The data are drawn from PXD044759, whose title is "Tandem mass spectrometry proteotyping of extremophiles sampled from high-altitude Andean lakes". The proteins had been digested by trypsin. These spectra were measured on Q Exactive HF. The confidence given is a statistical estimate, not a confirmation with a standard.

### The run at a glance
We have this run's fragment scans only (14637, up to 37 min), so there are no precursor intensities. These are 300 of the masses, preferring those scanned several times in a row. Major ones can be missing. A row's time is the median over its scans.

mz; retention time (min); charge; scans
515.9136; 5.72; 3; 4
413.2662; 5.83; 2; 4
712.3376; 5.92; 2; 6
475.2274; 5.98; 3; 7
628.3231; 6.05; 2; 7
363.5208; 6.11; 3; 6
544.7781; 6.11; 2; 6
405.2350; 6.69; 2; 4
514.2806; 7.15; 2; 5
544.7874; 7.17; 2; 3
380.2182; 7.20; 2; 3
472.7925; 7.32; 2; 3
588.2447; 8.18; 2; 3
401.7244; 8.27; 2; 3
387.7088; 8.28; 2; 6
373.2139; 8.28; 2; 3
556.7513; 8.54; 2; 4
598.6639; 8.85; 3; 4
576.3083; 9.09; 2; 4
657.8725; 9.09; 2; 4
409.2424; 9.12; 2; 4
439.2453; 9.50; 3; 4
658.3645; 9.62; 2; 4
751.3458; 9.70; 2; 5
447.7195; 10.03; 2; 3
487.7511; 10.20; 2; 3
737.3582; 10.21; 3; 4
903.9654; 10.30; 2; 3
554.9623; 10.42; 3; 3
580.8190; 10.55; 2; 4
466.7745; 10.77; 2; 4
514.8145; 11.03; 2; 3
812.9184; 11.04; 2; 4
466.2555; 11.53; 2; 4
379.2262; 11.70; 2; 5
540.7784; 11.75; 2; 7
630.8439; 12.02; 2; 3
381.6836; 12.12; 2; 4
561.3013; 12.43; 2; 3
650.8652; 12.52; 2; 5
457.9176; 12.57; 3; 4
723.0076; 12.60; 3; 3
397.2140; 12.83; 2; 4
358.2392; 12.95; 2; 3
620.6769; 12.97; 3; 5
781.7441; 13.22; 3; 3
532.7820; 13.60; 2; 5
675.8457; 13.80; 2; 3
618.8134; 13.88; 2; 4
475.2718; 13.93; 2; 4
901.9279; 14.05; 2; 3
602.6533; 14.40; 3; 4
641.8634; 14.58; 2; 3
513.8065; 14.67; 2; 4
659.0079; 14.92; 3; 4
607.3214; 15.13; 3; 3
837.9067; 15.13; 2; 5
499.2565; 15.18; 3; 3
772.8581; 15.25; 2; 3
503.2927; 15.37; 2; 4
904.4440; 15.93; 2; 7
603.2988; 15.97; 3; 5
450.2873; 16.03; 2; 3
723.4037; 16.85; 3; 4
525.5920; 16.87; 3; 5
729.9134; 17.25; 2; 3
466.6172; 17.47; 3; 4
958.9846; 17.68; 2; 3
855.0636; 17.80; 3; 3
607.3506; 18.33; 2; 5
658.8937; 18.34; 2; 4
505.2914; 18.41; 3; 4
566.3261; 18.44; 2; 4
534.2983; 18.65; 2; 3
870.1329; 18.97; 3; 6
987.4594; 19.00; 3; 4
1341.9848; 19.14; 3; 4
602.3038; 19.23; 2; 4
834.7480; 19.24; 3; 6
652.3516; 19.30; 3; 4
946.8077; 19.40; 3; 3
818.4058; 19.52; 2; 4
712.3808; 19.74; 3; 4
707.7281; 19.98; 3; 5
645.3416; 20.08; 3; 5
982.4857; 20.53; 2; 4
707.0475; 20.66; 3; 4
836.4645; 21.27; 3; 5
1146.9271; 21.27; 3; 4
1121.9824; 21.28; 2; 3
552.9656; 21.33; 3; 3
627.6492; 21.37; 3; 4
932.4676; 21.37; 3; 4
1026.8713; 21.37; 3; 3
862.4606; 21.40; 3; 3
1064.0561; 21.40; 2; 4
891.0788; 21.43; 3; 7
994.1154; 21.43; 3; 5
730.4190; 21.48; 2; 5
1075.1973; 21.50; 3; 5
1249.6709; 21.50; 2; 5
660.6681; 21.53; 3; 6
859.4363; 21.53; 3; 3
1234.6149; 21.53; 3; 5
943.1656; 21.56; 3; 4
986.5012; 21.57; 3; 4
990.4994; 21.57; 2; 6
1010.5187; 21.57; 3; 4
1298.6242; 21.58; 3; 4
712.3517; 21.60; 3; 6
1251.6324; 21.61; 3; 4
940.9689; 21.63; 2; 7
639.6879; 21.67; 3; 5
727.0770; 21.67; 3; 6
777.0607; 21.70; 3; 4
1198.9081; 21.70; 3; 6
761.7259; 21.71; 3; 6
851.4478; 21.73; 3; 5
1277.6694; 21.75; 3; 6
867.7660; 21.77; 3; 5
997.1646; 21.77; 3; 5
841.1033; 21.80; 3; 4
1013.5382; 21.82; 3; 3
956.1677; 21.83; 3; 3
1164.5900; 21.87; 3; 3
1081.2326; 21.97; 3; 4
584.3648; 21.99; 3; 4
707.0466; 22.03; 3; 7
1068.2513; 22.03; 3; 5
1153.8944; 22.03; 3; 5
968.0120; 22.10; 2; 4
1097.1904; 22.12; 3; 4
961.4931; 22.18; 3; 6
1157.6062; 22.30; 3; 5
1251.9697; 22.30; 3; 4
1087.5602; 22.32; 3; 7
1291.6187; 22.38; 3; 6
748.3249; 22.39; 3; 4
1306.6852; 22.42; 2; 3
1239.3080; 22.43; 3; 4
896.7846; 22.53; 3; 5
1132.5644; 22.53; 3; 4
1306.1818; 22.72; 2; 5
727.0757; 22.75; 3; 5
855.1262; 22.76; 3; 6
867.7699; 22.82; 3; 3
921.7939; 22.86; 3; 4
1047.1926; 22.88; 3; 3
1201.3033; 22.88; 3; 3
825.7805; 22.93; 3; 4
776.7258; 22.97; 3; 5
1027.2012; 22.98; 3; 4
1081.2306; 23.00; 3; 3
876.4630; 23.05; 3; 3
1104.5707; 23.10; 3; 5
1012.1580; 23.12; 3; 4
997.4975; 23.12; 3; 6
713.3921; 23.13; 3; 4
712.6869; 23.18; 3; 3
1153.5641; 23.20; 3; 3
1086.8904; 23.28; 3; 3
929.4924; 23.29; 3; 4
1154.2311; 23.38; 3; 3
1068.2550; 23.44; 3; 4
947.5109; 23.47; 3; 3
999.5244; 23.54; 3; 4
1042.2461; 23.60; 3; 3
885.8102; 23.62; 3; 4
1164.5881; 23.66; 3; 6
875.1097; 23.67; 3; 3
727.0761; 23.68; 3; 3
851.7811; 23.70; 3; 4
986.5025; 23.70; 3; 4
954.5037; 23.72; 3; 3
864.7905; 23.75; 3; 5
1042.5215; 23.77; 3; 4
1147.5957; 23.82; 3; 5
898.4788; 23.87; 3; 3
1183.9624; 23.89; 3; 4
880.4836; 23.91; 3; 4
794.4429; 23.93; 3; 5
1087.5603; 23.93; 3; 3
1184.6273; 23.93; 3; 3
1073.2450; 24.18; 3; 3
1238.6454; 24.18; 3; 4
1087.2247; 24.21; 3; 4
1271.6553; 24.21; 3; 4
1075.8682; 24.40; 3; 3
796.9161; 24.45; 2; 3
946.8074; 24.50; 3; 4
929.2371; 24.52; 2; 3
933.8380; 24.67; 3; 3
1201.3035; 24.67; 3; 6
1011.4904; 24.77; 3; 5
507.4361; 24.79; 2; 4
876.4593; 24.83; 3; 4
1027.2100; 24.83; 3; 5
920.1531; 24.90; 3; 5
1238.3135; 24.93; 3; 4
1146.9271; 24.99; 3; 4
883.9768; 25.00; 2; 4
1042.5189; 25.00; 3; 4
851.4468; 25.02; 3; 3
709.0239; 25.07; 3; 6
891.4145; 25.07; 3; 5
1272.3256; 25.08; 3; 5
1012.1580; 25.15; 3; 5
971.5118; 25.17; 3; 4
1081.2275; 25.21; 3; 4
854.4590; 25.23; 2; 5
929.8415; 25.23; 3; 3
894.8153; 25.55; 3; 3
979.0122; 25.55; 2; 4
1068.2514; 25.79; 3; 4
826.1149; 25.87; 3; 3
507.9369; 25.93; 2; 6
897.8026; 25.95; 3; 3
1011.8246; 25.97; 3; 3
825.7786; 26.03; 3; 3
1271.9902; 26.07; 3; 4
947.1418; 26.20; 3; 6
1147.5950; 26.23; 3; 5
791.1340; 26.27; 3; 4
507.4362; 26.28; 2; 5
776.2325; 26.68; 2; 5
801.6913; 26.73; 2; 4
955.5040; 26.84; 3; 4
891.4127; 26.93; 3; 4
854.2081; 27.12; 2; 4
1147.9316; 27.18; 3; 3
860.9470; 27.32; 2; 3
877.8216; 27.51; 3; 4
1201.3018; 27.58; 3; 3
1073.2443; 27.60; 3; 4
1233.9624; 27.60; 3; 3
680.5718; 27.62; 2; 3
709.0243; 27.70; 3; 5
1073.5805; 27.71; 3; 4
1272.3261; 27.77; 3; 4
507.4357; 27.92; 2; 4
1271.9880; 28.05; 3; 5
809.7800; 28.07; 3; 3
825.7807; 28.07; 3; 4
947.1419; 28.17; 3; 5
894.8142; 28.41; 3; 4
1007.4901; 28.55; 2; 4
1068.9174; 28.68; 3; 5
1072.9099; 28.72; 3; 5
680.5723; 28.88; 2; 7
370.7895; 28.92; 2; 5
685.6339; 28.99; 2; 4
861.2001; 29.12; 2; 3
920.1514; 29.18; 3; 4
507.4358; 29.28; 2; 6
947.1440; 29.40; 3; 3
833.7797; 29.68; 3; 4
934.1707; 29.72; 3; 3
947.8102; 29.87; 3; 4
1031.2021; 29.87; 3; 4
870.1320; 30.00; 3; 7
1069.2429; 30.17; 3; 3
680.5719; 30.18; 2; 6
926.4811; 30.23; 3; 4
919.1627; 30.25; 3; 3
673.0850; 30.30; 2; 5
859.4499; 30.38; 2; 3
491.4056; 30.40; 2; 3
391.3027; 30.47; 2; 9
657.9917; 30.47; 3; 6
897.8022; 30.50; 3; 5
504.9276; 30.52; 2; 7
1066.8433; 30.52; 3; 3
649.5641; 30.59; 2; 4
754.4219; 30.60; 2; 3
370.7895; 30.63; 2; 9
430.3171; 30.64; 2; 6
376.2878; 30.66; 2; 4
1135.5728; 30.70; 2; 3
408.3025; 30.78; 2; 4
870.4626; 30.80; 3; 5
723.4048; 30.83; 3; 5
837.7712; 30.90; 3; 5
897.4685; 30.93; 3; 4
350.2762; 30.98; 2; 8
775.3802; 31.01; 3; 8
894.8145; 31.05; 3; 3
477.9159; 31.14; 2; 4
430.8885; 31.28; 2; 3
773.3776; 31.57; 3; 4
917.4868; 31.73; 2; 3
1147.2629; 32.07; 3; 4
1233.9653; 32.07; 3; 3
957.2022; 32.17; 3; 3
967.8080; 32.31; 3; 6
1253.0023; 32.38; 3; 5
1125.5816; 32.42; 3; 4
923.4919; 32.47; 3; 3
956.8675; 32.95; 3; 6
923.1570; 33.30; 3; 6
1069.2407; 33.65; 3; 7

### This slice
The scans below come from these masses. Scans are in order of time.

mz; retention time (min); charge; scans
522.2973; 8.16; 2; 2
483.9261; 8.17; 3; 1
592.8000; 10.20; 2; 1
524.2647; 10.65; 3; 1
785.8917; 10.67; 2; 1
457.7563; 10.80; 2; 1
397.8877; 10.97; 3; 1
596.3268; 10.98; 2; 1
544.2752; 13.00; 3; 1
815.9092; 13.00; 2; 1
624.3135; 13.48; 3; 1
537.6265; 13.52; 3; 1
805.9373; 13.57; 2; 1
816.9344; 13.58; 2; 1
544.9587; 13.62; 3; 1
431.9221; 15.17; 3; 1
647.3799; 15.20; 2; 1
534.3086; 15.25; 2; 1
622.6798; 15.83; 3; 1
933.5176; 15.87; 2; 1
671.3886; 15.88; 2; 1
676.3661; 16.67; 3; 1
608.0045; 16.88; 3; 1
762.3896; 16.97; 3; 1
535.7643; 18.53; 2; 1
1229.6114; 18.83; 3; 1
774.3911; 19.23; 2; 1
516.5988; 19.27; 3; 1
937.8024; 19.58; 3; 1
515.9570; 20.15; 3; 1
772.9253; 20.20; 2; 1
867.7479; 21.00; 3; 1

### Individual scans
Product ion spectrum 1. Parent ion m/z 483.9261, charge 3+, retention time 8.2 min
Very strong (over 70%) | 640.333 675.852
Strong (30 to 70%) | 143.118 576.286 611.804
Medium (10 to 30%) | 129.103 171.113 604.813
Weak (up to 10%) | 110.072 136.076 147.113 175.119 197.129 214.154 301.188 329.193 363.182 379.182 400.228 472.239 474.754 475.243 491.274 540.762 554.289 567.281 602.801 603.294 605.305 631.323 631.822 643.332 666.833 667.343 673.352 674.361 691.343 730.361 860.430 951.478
Likeliest peptide: VAATRPYAEGMRK (confidence 99%)
Peak identities: 129.103: y1-18; 136.076: imm(Y); 143.118: a2; 147.113: y1; 171.113: b2; 214.154: a3; 329.193: int. ATR; 400.228: int. AATR; 491.274: y4; 554.289: y9^2+; 603.294: y5-17; 604.813: y10^2+; 631.323: y11-18^2+; 631.822: y11-17^2+; 640.333: y11^2+; 643.332: b12-18^2+; 667.343: y12-17^2+; 673.352: y6-18; 675.852: y12^2+; 951.478: y8

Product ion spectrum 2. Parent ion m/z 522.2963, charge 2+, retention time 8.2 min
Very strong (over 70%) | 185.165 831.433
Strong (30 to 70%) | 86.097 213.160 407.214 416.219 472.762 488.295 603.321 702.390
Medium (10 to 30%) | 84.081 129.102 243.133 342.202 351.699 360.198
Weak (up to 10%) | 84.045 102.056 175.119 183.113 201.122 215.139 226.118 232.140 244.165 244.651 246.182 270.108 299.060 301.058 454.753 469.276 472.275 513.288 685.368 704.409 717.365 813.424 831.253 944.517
Likeliest peptide: VLEVDKQGR (confidence 99%)
Peak identities: 84.045: imm(E-18); 84.081: imm(K-17); 86.097: imm(L/I); 102.056: imm(E); 175.119: y1; 185.165: a2; 213.160: b2; 215.139: int. LE-28; 232.140: y2; 243.133: int. LE; 244.651: y4^2+; 342.202: b3; 351.699: y6^2+; 360.198: y3; 407.214: y7-18^2+; 416.219: y7^2+; 472.762: y8^2+; 488.295: y4; 513.288: prec-18^2+; 603.321: y5; 685.368: y6-17; 702.390: y6; 813.424: y7-18; 831.433: y7; 944.517: y8

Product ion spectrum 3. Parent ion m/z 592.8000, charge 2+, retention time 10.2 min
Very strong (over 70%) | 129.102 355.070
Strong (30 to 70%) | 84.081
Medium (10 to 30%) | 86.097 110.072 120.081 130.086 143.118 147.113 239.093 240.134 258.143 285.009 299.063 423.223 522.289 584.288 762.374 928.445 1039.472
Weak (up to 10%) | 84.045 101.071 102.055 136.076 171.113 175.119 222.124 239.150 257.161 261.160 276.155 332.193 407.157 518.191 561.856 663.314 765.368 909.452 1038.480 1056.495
Likeliest peptide: KQYQDVFEK (confidence 99%)
Peak identities: 84.045: imm(E-18); 84.081: imm(K-17); 101.071: imm(Q); 102.055: imm(E); 120.081: imm(F); 129.102: y1-18; 130.086: y1-17; 136.076: imm(Y); 147.113: y1; 239.150: b2-18; 240.134: b2-17; 257.161: b2; 258.143: y2-18; 276.155: y2; 407.157: int. YQD; 423.223: y3; 522.289: y4; 584.288: prec-17^2+; 663.314: b5; 762.374: b6; 765.368: y6; 909.452: b7; 928.445: y7; 1038.480: b8; 1039.472: y8-17; 1056.495: y8

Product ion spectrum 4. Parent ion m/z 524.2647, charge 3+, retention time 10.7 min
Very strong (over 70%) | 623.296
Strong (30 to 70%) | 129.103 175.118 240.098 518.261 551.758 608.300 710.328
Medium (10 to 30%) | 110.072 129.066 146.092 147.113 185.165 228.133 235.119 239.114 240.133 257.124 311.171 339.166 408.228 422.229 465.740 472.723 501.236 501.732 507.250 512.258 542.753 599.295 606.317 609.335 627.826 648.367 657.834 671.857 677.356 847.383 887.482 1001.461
Likeliest peptide: QQVITGPHSPGMYR (confidence 99%)
Peak identities: 110.072: imm(H); 175.118: y1; 228.133: int. QV; 235.119: int. PH; 239.114: b2-18; 240.098: b2-17; 257.124: b2; 339.166: b3-17; 422.229: b8-18^2+; 465.740: b9-18^2+; 472.723: y8^2+; 501.236: y9^2+; 518.261: prec-18^3+; 542.753: y10-18^2+; 551.758: y10^2+; 599.295: y11-18^2+; 608.300: y11^2+; 609.335: b6-18; 623.296: y5; 657.834: y12^2+; 710.328: y6; 847.383: y7; 1001.461: y9

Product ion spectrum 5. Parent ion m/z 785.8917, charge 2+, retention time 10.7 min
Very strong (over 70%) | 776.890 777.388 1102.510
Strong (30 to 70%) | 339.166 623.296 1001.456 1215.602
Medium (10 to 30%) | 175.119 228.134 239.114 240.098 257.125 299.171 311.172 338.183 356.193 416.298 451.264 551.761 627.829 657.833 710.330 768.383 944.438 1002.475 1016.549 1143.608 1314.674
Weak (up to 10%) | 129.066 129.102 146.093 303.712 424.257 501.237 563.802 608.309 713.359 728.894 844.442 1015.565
Same neutral mass as scan 4, in a different charge state and at about the same time. Shared peaks include scan 4's y1, y5, y6, y9, y9^2+, y10^2+, y11^2+ and y12^2+.
Likeliest peptide: QQVITGPHSPGMYR (confidence 99%)
Peak identities: 175.119: y1; 228.134: int. QV; 239.114: b2-18; 240.098: b2-17; 257.125: b2; 338.183: y2; 339.166: b3-17; 356.193: b3; 451.264: b4-18; 501.237: y9^2+; 551.761: y10^2+; 608.309: y11^2+; 623.296: y5; 657.833: y12^2+; 710.330: y6; 713.359: y13-17^2+; 776.890: prec-18^2+; 777.388: prec-17^2+; 844.442: b8-17; 944.438: y8; 1001.456: y9; 1102.510: y10; 1215.602: y11; 1314.674: y12

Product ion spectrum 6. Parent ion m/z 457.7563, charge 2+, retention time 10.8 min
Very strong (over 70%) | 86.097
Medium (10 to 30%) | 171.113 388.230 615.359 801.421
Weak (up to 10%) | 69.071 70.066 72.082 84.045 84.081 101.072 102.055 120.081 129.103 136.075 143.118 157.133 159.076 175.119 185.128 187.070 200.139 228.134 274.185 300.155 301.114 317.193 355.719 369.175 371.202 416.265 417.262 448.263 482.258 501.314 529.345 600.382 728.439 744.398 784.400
Likeliest peptide: IGENINVR (confidence 99%)
Peak identities: 72.082: imm(V); 84.045: imm(E-18); 86.097: imm(L/I); 102.055: imm(E); 143.118: a2; 159.076: int. GE-28; 171.113: b2; 175.119: y1; 187.070: int. GE; 200.139: int. NI-28; 228.134: int. NI; 274.185: y2; 300.155: b3; 301.114: int. GEN; 371.202: y3-17; 388.230: y3; 501.314: y4; 615.359: y5; 744.398: y6; 784.400: y7-17; 801.421: y7

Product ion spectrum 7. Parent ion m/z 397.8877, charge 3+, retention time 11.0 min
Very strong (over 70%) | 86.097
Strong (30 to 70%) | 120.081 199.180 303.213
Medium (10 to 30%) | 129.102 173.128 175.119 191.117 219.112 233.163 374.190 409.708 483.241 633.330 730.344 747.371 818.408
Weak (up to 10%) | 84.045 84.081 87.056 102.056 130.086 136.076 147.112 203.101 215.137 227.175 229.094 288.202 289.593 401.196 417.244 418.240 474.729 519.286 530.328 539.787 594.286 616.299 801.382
Likeliest peptide: LLFANNTDKR (confidence 99%)
Peak identities: 84.081: imm(K-17); 86.097: imm(L/I); 87.056: imm(N); 120.081: imm(F); 175.119: y1; 191.117: int. FA-28; 199.180: a2; 219.112: int. FA; 227.175: b2; 229.094: int. NN; 303.213: y2; 374.190: y6^2+; 401.196: y7-17^2+; 409.708: y7^2+; 418.240: y3; 474.729: y8-17^2+; 483.241: y8^2+; 519.286: y4; 539.787: y9^2+; 616.299: y5-17; 633.330: y5; 730.344: y6-17; 747.371: y6; 801.382: y7-17; 818.408: y7

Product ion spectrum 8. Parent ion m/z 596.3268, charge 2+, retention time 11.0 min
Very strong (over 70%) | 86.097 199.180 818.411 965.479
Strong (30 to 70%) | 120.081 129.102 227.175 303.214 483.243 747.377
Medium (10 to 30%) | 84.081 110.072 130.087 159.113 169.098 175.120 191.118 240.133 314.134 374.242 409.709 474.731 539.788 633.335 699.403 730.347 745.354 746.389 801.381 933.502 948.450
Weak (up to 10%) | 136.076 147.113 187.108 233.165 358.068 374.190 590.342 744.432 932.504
The same neutral mass as scan 7, at another charge and at about the same time. The peaks in common include that scan's y2, y5, y6, y6^2+, y7, y7^2+, y8^2+ and y9^2+.
Likeliest peptide: LLFANNTDKR (confidence 99%)
Peak identities: 84.081: imm(K-17); 86.097: imm(L/I); 120.081: imm(F); 175.120: y1; 199.180: a2; 227.175: b2; 303.214: y2; 374.190: y6^2+; 374.242: b3; 409.709: y7^2+; 474.731: y8-17^2+; 483.243: y8^2+; 539.788: y9^2+; 633.335: y5; 730.347: y6-17; 747.377: y6; 801.381: y7-17; 818.411: y7; 948.450: y8-17; 965.479: y8

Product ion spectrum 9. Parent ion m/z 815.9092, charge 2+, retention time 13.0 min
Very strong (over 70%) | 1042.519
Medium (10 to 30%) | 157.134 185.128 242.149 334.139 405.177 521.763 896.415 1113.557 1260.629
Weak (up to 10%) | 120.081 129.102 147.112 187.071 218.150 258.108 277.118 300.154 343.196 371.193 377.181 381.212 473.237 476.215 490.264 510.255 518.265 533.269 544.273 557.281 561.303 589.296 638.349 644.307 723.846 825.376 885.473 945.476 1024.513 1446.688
Likeliest peptide: ALGEFAPGSYKEYAK (confidence 99%)
Peak identities: 120.081: imm(F); 129.102: y1-18; 147.112: y1; 157.134: a2; 185.128: b2; 187.071: int. GE; 218.150: y2; 242.149: b3; 277.118: int. EF; 300.154: int. LGE; 334.139: int. GEF; 343.196: a4; 371.193: b4; 381.212: y3; 405.177: int. GEFA; 473.237: y8^2+; 490.264: a5; 510.255: y4; 518.265: b5; 521.763: y9^2+; 533.269: int. PGSYK; 557.281: y10^2+; 561.303: a6; 589.296: b6; 638.349: y5; 723.846: y13^2+; 1024.513: y9-18; 1042.519: y9; 1113.557: y10; 1260.629: y11; 1446.688: y13

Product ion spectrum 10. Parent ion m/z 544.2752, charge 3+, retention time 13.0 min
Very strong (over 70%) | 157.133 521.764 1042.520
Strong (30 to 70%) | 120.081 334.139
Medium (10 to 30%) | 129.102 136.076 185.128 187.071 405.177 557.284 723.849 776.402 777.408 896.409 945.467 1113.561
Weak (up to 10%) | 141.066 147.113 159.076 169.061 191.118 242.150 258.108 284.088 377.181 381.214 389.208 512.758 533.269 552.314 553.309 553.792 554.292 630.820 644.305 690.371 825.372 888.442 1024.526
The same neutral mass as scan 9, at another charge and at about the same time. Shared peaks include scan 9's b3, y1, y3, y9, y9^2+, y10, y10^2+ and y13^2+.
Likeliest peptide: ALGEFAPGSYKEYAK (confidence 99%)
Peak identities: 120.081: imm(F); 129.102: y1-18; 136.076: imm(Y); 147.113: y1; 157.133: a2; 159.076: int. GE-28; 169.061: int. GE-18; 185.128: b2; 187.071: int. GE; 242.150: b3; 334.139: int. GEF; 381.214: y3; 405.177: int. GEFA; 512.758: y9-18^2+; 521.764: y9^2+; 533.269: int. PGSYK; 557.284: y10^2+; 630.820: y11^2+; 723.849: y13^2+; 888.442: y7; 945.467: y8; 1042.520: y9; 1113.561: y10

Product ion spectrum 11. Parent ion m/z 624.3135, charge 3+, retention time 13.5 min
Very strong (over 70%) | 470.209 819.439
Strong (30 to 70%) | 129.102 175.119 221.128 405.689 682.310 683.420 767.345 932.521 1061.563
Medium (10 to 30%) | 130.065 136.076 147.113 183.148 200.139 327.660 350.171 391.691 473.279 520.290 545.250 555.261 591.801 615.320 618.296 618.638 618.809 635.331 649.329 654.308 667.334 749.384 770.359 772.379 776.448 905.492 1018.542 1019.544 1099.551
Likeliest peptide: GREMAHQEIGIEMLTR (confidence 99%)
Peak identities: 175.119: y1; 405.689: b7^2+; 470.209: b8^2+; 520.290: y4; 545.250: b5; 555.261: b10^2+; 618.638: prec-17^3+; 649.329: y5; 682.310: b6; 819.439: y7; 932.521: y8; 1061.563: y9

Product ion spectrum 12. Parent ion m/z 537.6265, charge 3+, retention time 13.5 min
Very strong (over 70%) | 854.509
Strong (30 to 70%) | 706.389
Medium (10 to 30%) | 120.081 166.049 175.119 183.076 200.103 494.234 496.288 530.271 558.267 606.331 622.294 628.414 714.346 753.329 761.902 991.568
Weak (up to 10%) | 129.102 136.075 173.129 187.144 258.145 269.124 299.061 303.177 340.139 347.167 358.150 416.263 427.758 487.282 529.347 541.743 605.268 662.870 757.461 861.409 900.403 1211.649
Likeliest peptide: AQSIGYHPEVILAGR (confidence 99%)
Peak identities: 136.075: imm(Y); 175.119: y1; 183.076: b2-17; 200.103: b2; 258.145: int. SIG; 269.124: b3-18; 303.177: y3; 358.150: int. GYH; 416.263: y4; 427.758: y8^2+; 487.282: y9-18^2+; 496.288: y9^2+; 529.347: y5; 606.331: y11^2+; 628.414: y6; 662.870: y12^2+; 706.389: y13^2+; 757.461: y7; 761.902: y14-17^2+; 854.509: y8; 991.568: y9; 1211.649: y11

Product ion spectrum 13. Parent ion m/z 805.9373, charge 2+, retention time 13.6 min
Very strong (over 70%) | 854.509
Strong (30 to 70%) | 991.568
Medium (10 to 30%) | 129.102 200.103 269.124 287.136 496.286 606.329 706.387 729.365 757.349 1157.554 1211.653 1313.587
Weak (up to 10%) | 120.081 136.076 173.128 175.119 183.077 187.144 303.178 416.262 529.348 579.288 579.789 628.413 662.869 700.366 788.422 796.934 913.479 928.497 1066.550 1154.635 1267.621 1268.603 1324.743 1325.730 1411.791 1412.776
The same neutral mass as scan 12, in a different charge state and at about the same time. The peaks in common include that scan's y6, y8, y9, y9^2+, y11, y11^2+, y12^2+ and y13^2+.
Likeliest peptide: AQSIGYHPEVILAGR (confidence 99%)
Peak identities: 136.076: imm(Y); 175.119: y1; 183.077: b2-17; 200.103: b2; 269.124: b3-18; 287.136: b3; 303.178: y3; 416.262: y4; 496.286: y9^2+; 529.348: y5; 606.329: y11^2+; 628.413: y6; 662.869: y12^2+; 706.387: y13^2+; 796.934: prec-18^2+; 854.509: y8; 991.568: y9; 1154.635: y10; 1211.653: y11; 1324.743: y12

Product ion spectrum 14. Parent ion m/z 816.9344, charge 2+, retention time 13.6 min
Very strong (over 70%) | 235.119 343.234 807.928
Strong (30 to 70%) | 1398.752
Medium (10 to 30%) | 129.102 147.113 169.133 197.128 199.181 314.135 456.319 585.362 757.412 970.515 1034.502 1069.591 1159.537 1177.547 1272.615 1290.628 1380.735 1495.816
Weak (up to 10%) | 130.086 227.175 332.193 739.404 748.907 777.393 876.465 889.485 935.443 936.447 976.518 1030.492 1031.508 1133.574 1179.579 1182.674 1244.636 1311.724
Likeliest peptide: HPSEIVNVGDEIPVK (confidence 99%)
Peak identities: 129.102: y1-18; 130.086: y1-17; 147.113: y1; 169.133: int. PV-28; 197.128: int. PV; 235.119: b2; 314.135: int. PSE; 343.234: y3; 456.319: y4; 585.362: y5; 739.404: y7-18; 757.412: y7; 777.393: b7; 807.928: prec-18^2+; 876.465: b8; 970.515: y9; 1030.492: b10-18; 1069.591: y10; 1159.537: b11-18; 1177.547: b11; 1182.674: y11; 1272.615: b12-18; 1290.628: b12; 1311.724: y12; 1380.735: y13-18; 1398.752: y13; 1495.816: y14

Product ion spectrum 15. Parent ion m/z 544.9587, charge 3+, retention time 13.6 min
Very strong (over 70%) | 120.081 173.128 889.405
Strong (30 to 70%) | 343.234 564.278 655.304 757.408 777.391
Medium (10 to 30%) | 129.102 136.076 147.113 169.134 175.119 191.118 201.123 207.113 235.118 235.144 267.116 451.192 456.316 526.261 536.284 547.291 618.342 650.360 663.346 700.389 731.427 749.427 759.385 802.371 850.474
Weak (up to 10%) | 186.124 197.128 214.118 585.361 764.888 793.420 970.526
Same neutral mass as scan 14, at another charge and at about the same time. Recurring here: scan 14's b2, b7, y1, y3, y4, y5, y7 and y9.
Likeliest peptide: HPSEIVNVGDEIPVK (confidence 99%)
Peak identities: 129.102: y1-18; 147.113: y1; 235.118: b2; 343.234: y3; 451.192: b4; 456.316: y4; 536.284: a5; 564.278: b5; 585.361: y5; 663.346: b6; 700.389: y6; 757.408: y7; 759.385: b7-18; 777.391: b7; 970.526: y9

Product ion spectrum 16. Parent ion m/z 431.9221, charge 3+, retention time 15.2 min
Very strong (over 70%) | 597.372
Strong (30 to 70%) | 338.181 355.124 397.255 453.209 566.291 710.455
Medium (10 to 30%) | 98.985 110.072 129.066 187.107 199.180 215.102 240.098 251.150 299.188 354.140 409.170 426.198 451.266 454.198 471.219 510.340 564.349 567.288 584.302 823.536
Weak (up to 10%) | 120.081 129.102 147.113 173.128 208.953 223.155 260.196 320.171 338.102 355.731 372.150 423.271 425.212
Likeliest peptide: QQDVLLSLHLK (confidence 99%)
Peak identities: 110.072: imm(H); 129.102: y1-18; 147.113: y1; 187.107: int. DV-28; 215.102: int. DV; 223.155: int. LH-28; 240.098: b2-17; 251.150: int. LH; 260.196: y2; 299.188: y5^2+; 320.171: int. SLH-18; 338.181: int. SLH; 354.140: b3-18; 355.124: b3-17; 355.731: y6^2+; 372.150: b3; 397.255: y3; 451.266: int. LSLH; 453.209: b4-18; 454.198: b4-17; 471.219: b4; 510.340: y4; 566.291: b5-18; 584.302: b5; 597.372: y5; 710.455: y6; 823.536: y7

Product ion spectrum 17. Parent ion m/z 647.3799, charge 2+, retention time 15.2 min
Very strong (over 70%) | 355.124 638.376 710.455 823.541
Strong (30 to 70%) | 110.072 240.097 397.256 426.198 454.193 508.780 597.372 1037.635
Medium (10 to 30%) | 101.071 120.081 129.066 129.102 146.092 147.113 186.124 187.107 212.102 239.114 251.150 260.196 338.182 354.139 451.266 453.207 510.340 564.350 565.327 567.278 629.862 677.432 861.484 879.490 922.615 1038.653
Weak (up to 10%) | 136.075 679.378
Same neutral mass as scan 16, at another charge and at about the same time. The peaks in common include that scan's y1, y2, y3, y4, y5, y6 and y7.
Likeliest peptide: QQDVLLSLHLK (confidence 99%)
Peak identities: 101.071: a1; 110.072: imm(H); 129.102: y1-18; 147.113: y1; 239.114: b2-18; 240.097: b2-17; 251.150: int. LH; 260.196: y2; 338.182: int. SLH; 354.139: b3-18; 355.124: b3-17; 397.256: y3; 451.266: int. LSLH; 453.207: b4-18; 454.193: b4-17; 508.780: b9-18^2+; 510.340: y4; 565.327: b10-18^2+; 567.278: b5-17; 597.372: y5; 638.376: prec-18^2+; 679.378: b6-18; 710.455: y6; 823.541: y7; 879.490: b8-18; 922.615: y8; 1037.635: y9

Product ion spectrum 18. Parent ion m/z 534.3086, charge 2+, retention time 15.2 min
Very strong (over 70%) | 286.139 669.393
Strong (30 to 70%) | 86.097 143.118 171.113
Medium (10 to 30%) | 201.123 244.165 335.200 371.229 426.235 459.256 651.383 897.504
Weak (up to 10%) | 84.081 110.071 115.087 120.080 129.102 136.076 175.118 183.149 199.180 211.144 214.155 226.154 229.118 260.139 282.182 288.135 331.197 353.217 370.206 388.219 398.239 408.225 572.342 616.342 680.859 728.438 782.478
Likeliest peptide: GLDIPLAGSPK (confidence 99%)
Peak identities: 84.081: imm(K-17); 86.097: imm(L/I); 129.102: y1-18; 143.118: a2; 171.113: b2; 183.149: int. IP-28; 201.123: int. LD-28; 211.144: int. IP; 226.154: y2-18; 229.118: int. LD; 244.165: y2; 282.182: int. PLA; 286.139: b3; 331.197: y3; 335.200: y7^2+; 370.206: y4-18; 388.219: y4; 426.235: int. PLAGS; 459.256: y5; 572.342: y6; 651.383: y7-18; 669.393: y7; 782.478: y8; 897.504: y9

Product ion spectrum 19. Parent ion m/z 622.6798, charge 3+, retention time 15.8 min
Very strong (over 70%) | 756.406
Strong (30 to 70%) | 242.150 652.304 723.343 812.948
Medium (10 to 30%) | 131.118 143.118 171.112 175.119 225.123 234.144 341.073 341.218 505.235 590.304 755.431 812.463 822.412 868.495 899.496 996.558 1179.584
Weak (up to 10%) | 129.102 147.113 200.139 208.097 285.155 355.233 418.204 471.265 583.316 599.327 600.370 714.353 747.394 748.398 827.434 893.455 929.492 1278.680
Likeliest peptide: LQLPTDRIPQLEEVSK (confidence 90%)
Peak identities: 129.102: y1-18; 147.113: y1; 225.123: b2-17; 234.144: y2; 242.150: b2; 355.233: b3; 583.316: int. PTDRI; 747.394: y13-18^2+; 756.406: y13^2+; 812.948: y14^2+; 929.492: y8

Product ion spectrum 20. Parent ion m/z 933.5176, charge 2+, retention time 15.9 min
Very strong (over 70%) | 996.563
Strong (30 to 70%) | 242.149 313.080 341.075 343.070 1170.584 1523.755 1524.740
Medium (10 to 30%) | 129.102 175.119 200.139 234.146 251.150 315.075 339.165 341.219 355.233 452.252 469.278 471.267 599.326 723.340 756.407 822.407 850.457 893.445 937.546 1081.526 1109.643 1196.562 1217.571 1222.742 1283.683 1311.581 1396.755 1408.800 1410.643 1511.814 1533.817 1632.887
The same neutral mass as scan 19, in a different charge state and at about the same time. Recurring here: that scan's b2, b3, y2 and y13^2+.
Likeliest peptide: LQLPTDRIPQLEEVSK (confidence 90%)
Peak identities: 129.102: y1-18; 234.146: y2; 242.149: b2; 355.233: b3; 469.278: b8^2+; 756.407: y13^2+; 937.546: b8; 1396.755: y12-18; 1511.814: y13; 1533.817: b13; 1632.887: b14

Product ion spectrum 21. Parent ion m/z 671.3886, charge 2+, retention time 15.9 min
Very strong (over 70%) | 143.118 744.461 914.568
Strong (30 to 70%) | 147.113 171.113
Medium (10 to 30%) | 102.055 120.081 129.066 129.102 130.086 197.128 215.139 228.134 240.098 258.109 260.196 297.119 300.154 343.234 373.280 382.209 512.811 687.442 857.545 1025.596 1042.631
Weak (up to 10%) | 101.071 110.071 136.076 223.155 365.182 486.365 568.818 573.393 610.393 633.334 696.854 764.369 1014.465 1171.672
Likeliest peptide: GIEQGIGNSILIK (confidence 99%)
Peak identities: 101.071: imm(Q); 102.055: imm(E); 129.102: y1-18; 130.086: y1-17; 143.118: a2; 147.113: y1; 171.113: b2; 228.134: int. GIG; 240.098: int. EQ-18; 258.109: int. EQ; 260.196: y2; 300.154: b3; 373.280: y3; 486.365: y4; 512.811: y10-18^2+; 573.393: y5; 687.442: y6; 744.461: y7; 857.545: y8; 914.568: y9; 1025.596: y10-17; 1042.631: y10; 1171.672: y11

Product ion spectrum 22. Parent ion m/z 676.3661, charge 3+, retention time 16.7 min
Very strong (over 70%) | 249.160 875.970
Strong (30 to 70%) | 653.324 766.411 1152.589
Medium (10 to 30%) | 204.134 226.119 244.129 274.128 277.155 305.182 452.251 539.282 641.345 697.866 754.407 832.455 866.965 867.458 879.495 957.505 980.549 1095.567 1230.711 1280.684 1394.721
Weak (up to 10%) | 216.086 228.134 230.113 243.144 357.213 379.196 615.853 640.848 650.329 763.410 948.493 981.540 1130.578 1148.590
Likeliest peptide: IYSGVLNKGDTILNSFTGK (confidence 50%); alternatively IYSGVLNKGDTLLNSFTGK (confidence 50%)
Peak identities (first sequence): 204.134: y2; 226.119: int. SGV-18; 228.134: int. LN; 243.144: int. NK; 244.129: int. SGV; 249.160: a2; 277.155: b2; 305.182: y3; 357.213: int. SGVL; 452.251: y4; 539.282: y5; 640.848: y12^2+; 641.345: y12^2+ iso1; 653.324: y6; 697.866: y13^2+; 754.407: y14^2+; 766.411: y7; 832.455: y16^2+; 866.965: y17-18^2+; 867.458: y17-17^2+; 875.970: y17^2+; 879.495: y8; 948.493: y18-18^2+; 957.505: y18^2+; 980.549: y9; 1095.567: y10; 1130.578: b11-18; 1148.590: b11; 1152.589: y11; 1280.684: y12; 1394.721: y13

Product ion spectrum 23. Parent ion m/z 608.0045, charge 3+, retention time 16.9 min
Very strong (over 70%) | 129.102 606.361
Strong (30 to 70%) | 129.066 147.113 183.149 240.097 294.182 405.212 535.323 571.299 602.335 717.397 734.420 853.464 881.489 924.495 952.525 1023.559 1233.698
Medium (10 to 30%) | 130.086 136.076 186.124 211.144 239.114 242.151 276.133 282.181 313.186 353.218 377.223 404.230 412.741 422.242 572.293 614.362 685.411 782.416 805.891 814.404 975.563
Likeliest peptide: QQFGKPLAAFQALQFK (confidence 99%)
Peak identities: 129.102: y1-18; 130.086: y1-17; 147.113: y1; 183.149: int. PL-28; 186.124: int. GK; 211.144: int. PL; 239.114: b2-18; 240.097: b2-17; 242.151: int. LQ; 276.133: int. QF; 282.181: int. PLA; 294.182: y2; 313.186: int. QAL; 353.218: int. PLAA; 404.230: y3-18; 405.212: y3-17; 422.242: y3; 535.323: y4; 571.299: b5-18; 602.335: prec-17^3+; 606.361: y5; 717.397: y6-17; 734.420: y6; 782.416: b7-17; 853.464: b8-17; 881.489: y7; 924.495: b9-17; 952.525: y8; 1023.559: y9; 1233.698: y11

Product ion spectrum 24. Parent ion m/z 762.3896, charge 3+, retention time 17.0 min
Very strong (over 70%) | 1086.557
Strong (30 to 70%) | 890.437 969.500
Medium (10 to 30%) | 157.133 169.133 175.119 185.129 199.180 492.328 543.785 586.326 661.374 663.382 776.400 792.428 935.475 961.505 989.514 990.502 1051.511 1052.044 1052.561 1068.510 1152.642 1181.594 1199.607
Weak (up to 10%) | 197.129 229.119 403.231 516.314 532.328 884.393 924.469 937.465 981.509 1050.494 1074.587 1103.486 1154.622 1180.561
Likeliest peptide: IAVESGHGFTSLPVNDELLMR (confidence 90%)
Peak identities: 157.133: a2; 169.133: int. PV-28; 175.119: y1; 185.129: b2; 197.129: int. PV; 229.119: int. VE; 532.328: y4; 543.785: y9^2+; 661.374: y5; 776.400: y6; 890.437: y7; 981.509: b19-18^2+; 989.514: y8; 990.502: b19^2+; 1068.510: b11-18; 1086.557: y9; 1181.594: b12-18; 1199.607: b12

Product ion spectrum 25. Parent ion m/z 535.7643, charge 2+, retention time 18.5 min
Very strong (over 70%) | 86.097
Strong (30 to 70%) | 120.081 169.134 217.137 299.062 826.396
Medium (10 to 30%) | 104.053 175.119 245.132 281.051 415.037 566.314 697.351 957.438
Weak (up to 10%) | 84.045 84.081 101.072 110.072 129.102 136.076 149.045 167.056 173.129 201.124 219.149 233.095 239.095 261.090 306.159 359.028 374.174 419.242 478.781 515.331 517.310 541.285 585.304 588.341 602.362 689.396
Likeliest peptide: IMEMFLMR (confidence 99%)
Peak identities: 84.045: imm(E-18); 86.097: imm(L/I); 104.053: imm(M); 120.081: imm(F); 175.119: y1; 217.137: a2; 233.095: int. ME-28; 245.132: b2; 261.090: int. ME; 306.159: y2; 374.174: b3; 419.242: y3; 566.314: y4; 697.351: y5; 826.396: y6; 957.438: y7

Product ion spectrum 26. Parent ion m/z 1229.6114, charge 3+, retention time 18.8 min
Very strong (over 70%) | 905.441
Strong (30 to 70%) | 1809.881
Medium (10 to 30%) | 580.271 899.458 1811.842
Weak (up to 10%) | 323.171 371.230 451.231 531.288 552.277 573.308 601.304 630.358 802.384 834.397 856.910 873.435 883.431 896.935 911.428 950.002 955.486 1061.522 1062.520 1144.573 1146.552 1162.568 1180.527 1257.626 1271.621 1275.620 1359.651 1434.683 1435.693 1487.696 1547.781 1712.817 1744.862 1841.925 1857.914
Likeliest peptide: LEGVAMPTGVTTNYINTIPPQQEPAYPGDVNLER as its M+2 isotope (confidence 85%); alternatively something else (confidence 15%)
Peak identities: 323.171: int. PPQ; 451.231: int. PPQQ; 531.288: y4; 573.308: a6; 580.271: int. PPQQE; 601.304: b6; 630.358: y5; 856.910: y15^2+; 896.935: y16-17^2+; 899.458: y8; 905.441: y16^2+; 955.486: b10; 1062.520: y9; 1271.621: b13; 1359.651: y12; 1434.683: b14; 1435.693: b14 iso1; 1487.696: y13; 1547.781: b15; 1712.817: y15; 1744.862: b17-18; 1809.881: y16; 1857.914: b18-18

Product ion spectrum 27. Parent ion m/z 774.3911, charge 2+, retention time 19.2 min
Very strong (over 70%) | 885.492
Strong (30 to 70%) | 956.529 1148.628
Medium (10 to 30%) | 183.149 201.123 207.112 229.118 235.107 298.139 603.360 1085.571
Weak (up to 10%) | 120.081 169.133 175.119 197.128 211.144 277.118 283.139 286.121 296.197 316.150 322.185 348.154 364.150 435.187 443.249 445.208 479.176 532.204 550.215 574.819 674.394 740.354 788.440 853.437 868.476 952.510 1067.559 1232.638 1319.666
Likeliest peptide: DISFEAPNAPAIFR (confidence 99%)
Peak identities: 120.081: imm(F); 175.119: y1; 201.123: a2; 207.112: int. SF-28; 229.118: b2; 235.107: int. SF; 277.118: int. FE; 283.139: int. APN; 298.139: b3-18; 316.150: b3; 322.185: y2; 348.154: int. FEA; 364.150: int. SFE; 435.187: int. SFEA; 443.249: y8^2+; 445.208: b4-18; 603.360: y5; 674.394: y6; 788.440: y7; 885.492: y8; 956.529: y9; 1067.559: y10-18; 1085.571: y10; 1232.638: y11; 1319.666: y12

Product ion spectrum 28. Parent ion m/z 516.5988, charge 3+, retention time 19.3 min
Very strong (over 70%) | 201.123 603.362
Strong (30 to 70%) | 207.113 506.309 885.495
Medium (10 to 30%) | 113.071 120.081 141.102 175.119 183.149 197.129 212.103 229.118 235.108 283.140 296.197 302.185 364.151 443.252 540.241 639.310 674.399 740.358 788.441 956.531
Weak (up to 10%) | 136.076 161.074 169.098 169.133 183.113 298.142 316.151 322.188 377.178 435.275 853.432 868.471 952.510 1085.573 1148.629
The same neutral mass as scan 27, at another charge and at about the same time. Recurring here: that scan's y2, y5, y6, y7, y8, y8^2+, y9 and y10.
Likeliest peptide: DISFEAPNAPAIFR (confidence 99%)
Peak identities: 120.081: imm(F); 141.102: int. AP-28; 169.098: int. AP; 175.119: y1; 201.123: a2; 207.113: int. SF-28; 212.103: int. PN; 229.118: b2; 235.108: int. SF; 283.140: int. APN; 298.142: b3-18; 302.185: y5^2+; 316.151: b3; 322.188: y2; 364.151: int. SFE; 435.275: y3; 443.252: y8^2+; 506.309: y4; 603.362: y5; 674.399: y6; 788.441: y7; 868.471: y8-17; 885.495: y8; 956.531: y9; 1085.573: y10
Probable co-eluting peptide: GMPIPVVITVYSDR (3+, m/z 516.28): 377.178: y3; 540.241: y4; 639.310: y5; 740.358: y6; 952.510: y8; 1148.629: y10

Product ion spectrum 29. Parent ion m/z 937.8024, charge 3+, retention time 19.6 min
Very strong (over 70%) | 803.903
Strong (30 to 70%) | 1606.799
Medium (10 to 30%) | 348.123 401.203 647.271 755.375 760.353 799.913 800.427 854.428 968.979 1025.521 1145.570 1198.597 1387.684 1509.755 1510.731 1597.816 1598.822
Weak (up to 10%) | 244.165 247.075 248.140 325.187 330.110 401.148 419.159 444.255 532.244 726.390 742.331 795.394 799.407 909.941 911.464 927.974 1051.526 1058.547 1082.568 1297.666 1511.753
Likeliest peptide: MDTALDILTQTPPDVFNHNLETAPR as its M+2 isotope (confidence 99%)
Peak identities: 247.075: b2; 330.110: b3-18; 348.123: b3; 401.148: b4-18; 401.203: int. DTAL; 419.159: b4; 444.255: y4; 532.244: b5; 647.271: b6; 755.375: y13^2+; 760.353: b7; 795.394: y14-17^2+; 800.427: y7; 803.903: y14^2+; 854.428: y15^2+; 909.941: y16-17^2+; 968.979: y17^2+; 1025.521: y18^2+; 1051.526: y9; 1198.597: y10; 1297.666: y11; 1509.755: y13; 1606.799: y14

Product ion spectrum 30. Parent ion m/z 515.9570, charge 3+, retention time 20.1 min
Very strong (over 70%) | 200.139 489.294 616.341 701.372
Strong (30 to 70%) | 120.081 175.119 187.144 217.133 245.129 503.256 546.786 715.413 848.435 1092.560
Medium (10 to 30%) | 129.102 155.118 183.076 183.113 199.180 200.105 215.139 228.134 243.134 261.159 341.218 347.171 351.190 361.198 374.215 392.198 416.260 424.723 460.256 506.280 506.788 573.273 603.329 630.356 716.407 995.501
Likeliest peptide: AQFLLEQVLEQAR as its M+1 isotope (confidence 99%)
Peak identities: 120.081: imm(F); 175.119: y1; 183.076: b2-17; 200.105: b2; 341.218: int. QVL; 347.171: b3; 374.215: y3; 460.256: b4; 503.256: y4; 616.341: y5; 715.413: y6

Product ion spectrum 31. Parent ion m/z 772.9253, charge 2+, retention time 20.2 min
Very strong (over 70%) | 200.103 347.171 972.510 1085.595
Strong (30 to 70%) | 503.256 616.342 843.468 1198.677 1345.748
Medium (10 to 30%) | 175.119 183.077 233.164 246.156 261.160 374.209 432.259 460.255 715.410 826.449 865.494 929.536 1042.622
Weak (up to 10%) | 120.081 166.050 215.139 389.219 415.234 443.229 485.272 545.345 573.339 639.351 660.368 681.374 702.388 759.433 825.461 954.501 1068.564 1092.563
Likeliest peptide: AQFLLEQVLEQAR (confidence 99%)
Peak identities: 120.081: imm(F); 175.119: y1; 183.077: b2-17; 200.103: b2; 233.164: int. FL-28; 246.156: y2; 261.160: int. FL; 347.171: b3; 389.219: int. QFL; 432.259: a4; 443.229: b4-17; 460.255: b4; 503.256: y4; 545.345: a5; 573.339: b5; 616.342: y5; 702.388: b6; 715.410: y6; 825.461: y7-18; 826.449: y7-17; 843.468: y7; 954.501: y8-18; 972.510: y8; 1068.564: y9-17; 1085.595: y9; 1198.677: y10; 1345.748: y11

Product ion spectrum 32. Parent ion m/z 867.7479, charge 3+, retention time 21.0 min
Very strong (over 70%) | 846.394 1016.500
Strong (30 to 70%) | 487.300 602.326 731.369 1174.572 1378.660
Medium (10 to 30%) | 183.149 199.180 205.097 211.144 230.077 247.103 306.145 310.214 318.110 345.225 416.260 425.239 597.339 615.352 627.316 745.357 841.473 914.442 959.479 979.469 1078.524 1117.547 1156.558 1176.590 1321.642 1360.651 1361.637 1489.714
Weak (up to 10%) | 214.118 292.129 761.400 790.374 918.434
Likeliest peptide: GFTPLVDMAYQGFGTGLDEDAAGLR (confidence 99%)
Peak identities: 183.149: int. PL-28; 205.097: b2; 211.144: int. PL; 292.129: int. YQ; 306.145: b3; 310.214: int. PLV; 318.110: int. DMA; 345.225: y3; 416.260: y4; 425.239: int. PLVD; 487.300: y5; 597.339: b6-18; 602.326: y6; 615.352: b6; 627.316: int. PLVDMA; 731.369: y7; 745.357: y15-17^2+; 846.394: y8; 914.442: b9-18; 959.479: y9; 1016.500: y10; 1117.547: y11; 1156.558: y12-18; 1174.572: y12; 1321.642: y13; 1360.651: y14-18; 1361.637: y14-17; 1378.660: y14

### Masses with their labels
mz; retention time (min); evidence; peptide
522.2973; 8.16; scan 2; VLEVDKQGR
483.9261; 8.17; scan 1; VAATRPYAEGMRK
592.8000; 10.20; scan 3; KQYQDVFEK
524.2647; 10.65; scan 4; QQVITGPHSPGMYR
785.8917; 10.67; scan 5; QQVITGPHSPGMYR
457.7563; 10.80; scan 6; IGENINVR
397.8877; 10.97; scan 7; LLFANNTDKR
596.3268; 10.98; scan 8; LLFANNTDKR
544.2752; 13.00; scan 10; ALGEFAPGSYKEYAK
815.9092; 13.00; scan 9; ALGEFAPGSYKEYAK
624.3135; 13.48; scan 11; GREMAHQEIGIEMLTR
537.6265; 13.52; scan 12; AQSIGYHPEVILAGR
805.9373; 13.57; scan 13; AQSIGYHPEVILAGR
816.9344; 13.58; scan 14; HPSEIVNVGDEIPVK
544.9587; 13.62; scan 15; HPSEIVNVGDEIPVK
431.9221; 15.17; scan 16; QQDVLLSLHLK
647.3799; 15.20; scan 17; QQDVLLSLHLK
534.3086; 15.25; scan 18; GLDIPLAGSPK
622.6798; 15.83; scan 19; LQLPTDRIPQLEEVSK
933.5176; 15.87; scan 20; LQLPTDRIPQLEEVSK
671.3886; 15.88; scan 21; GIEQGIGNSILIK
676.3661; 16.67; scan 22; IYSGVLNKGDTILNSFTGK (I or L uncertain)
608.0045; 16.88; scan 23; QQFGKPLAAFQALQFK
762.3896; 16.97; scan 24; IAVESGHGFTSLPVNDELLMR
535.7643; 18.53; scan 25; IMEMFLMR
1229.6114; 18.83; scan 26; LEGVAMPTGVTTNYINTIPPQQEPAYPGDVNLER as its M+2 isotope
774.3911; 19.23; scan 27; DISFEAPNAPAIFR
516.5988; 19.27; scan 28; DISFEAPNAPAIFR
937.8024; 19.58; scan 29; MDTALDILTQTPPDVFNHNLETAPR as its M+2 isotope
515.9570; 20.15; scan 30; AQFLLEQVLEQAR as its M+1 isotope
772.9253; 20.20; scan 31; AQFLLEQVLEQAR
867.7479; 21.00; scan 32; GFTPLVDMAYQGFGTGLDEDAAGLR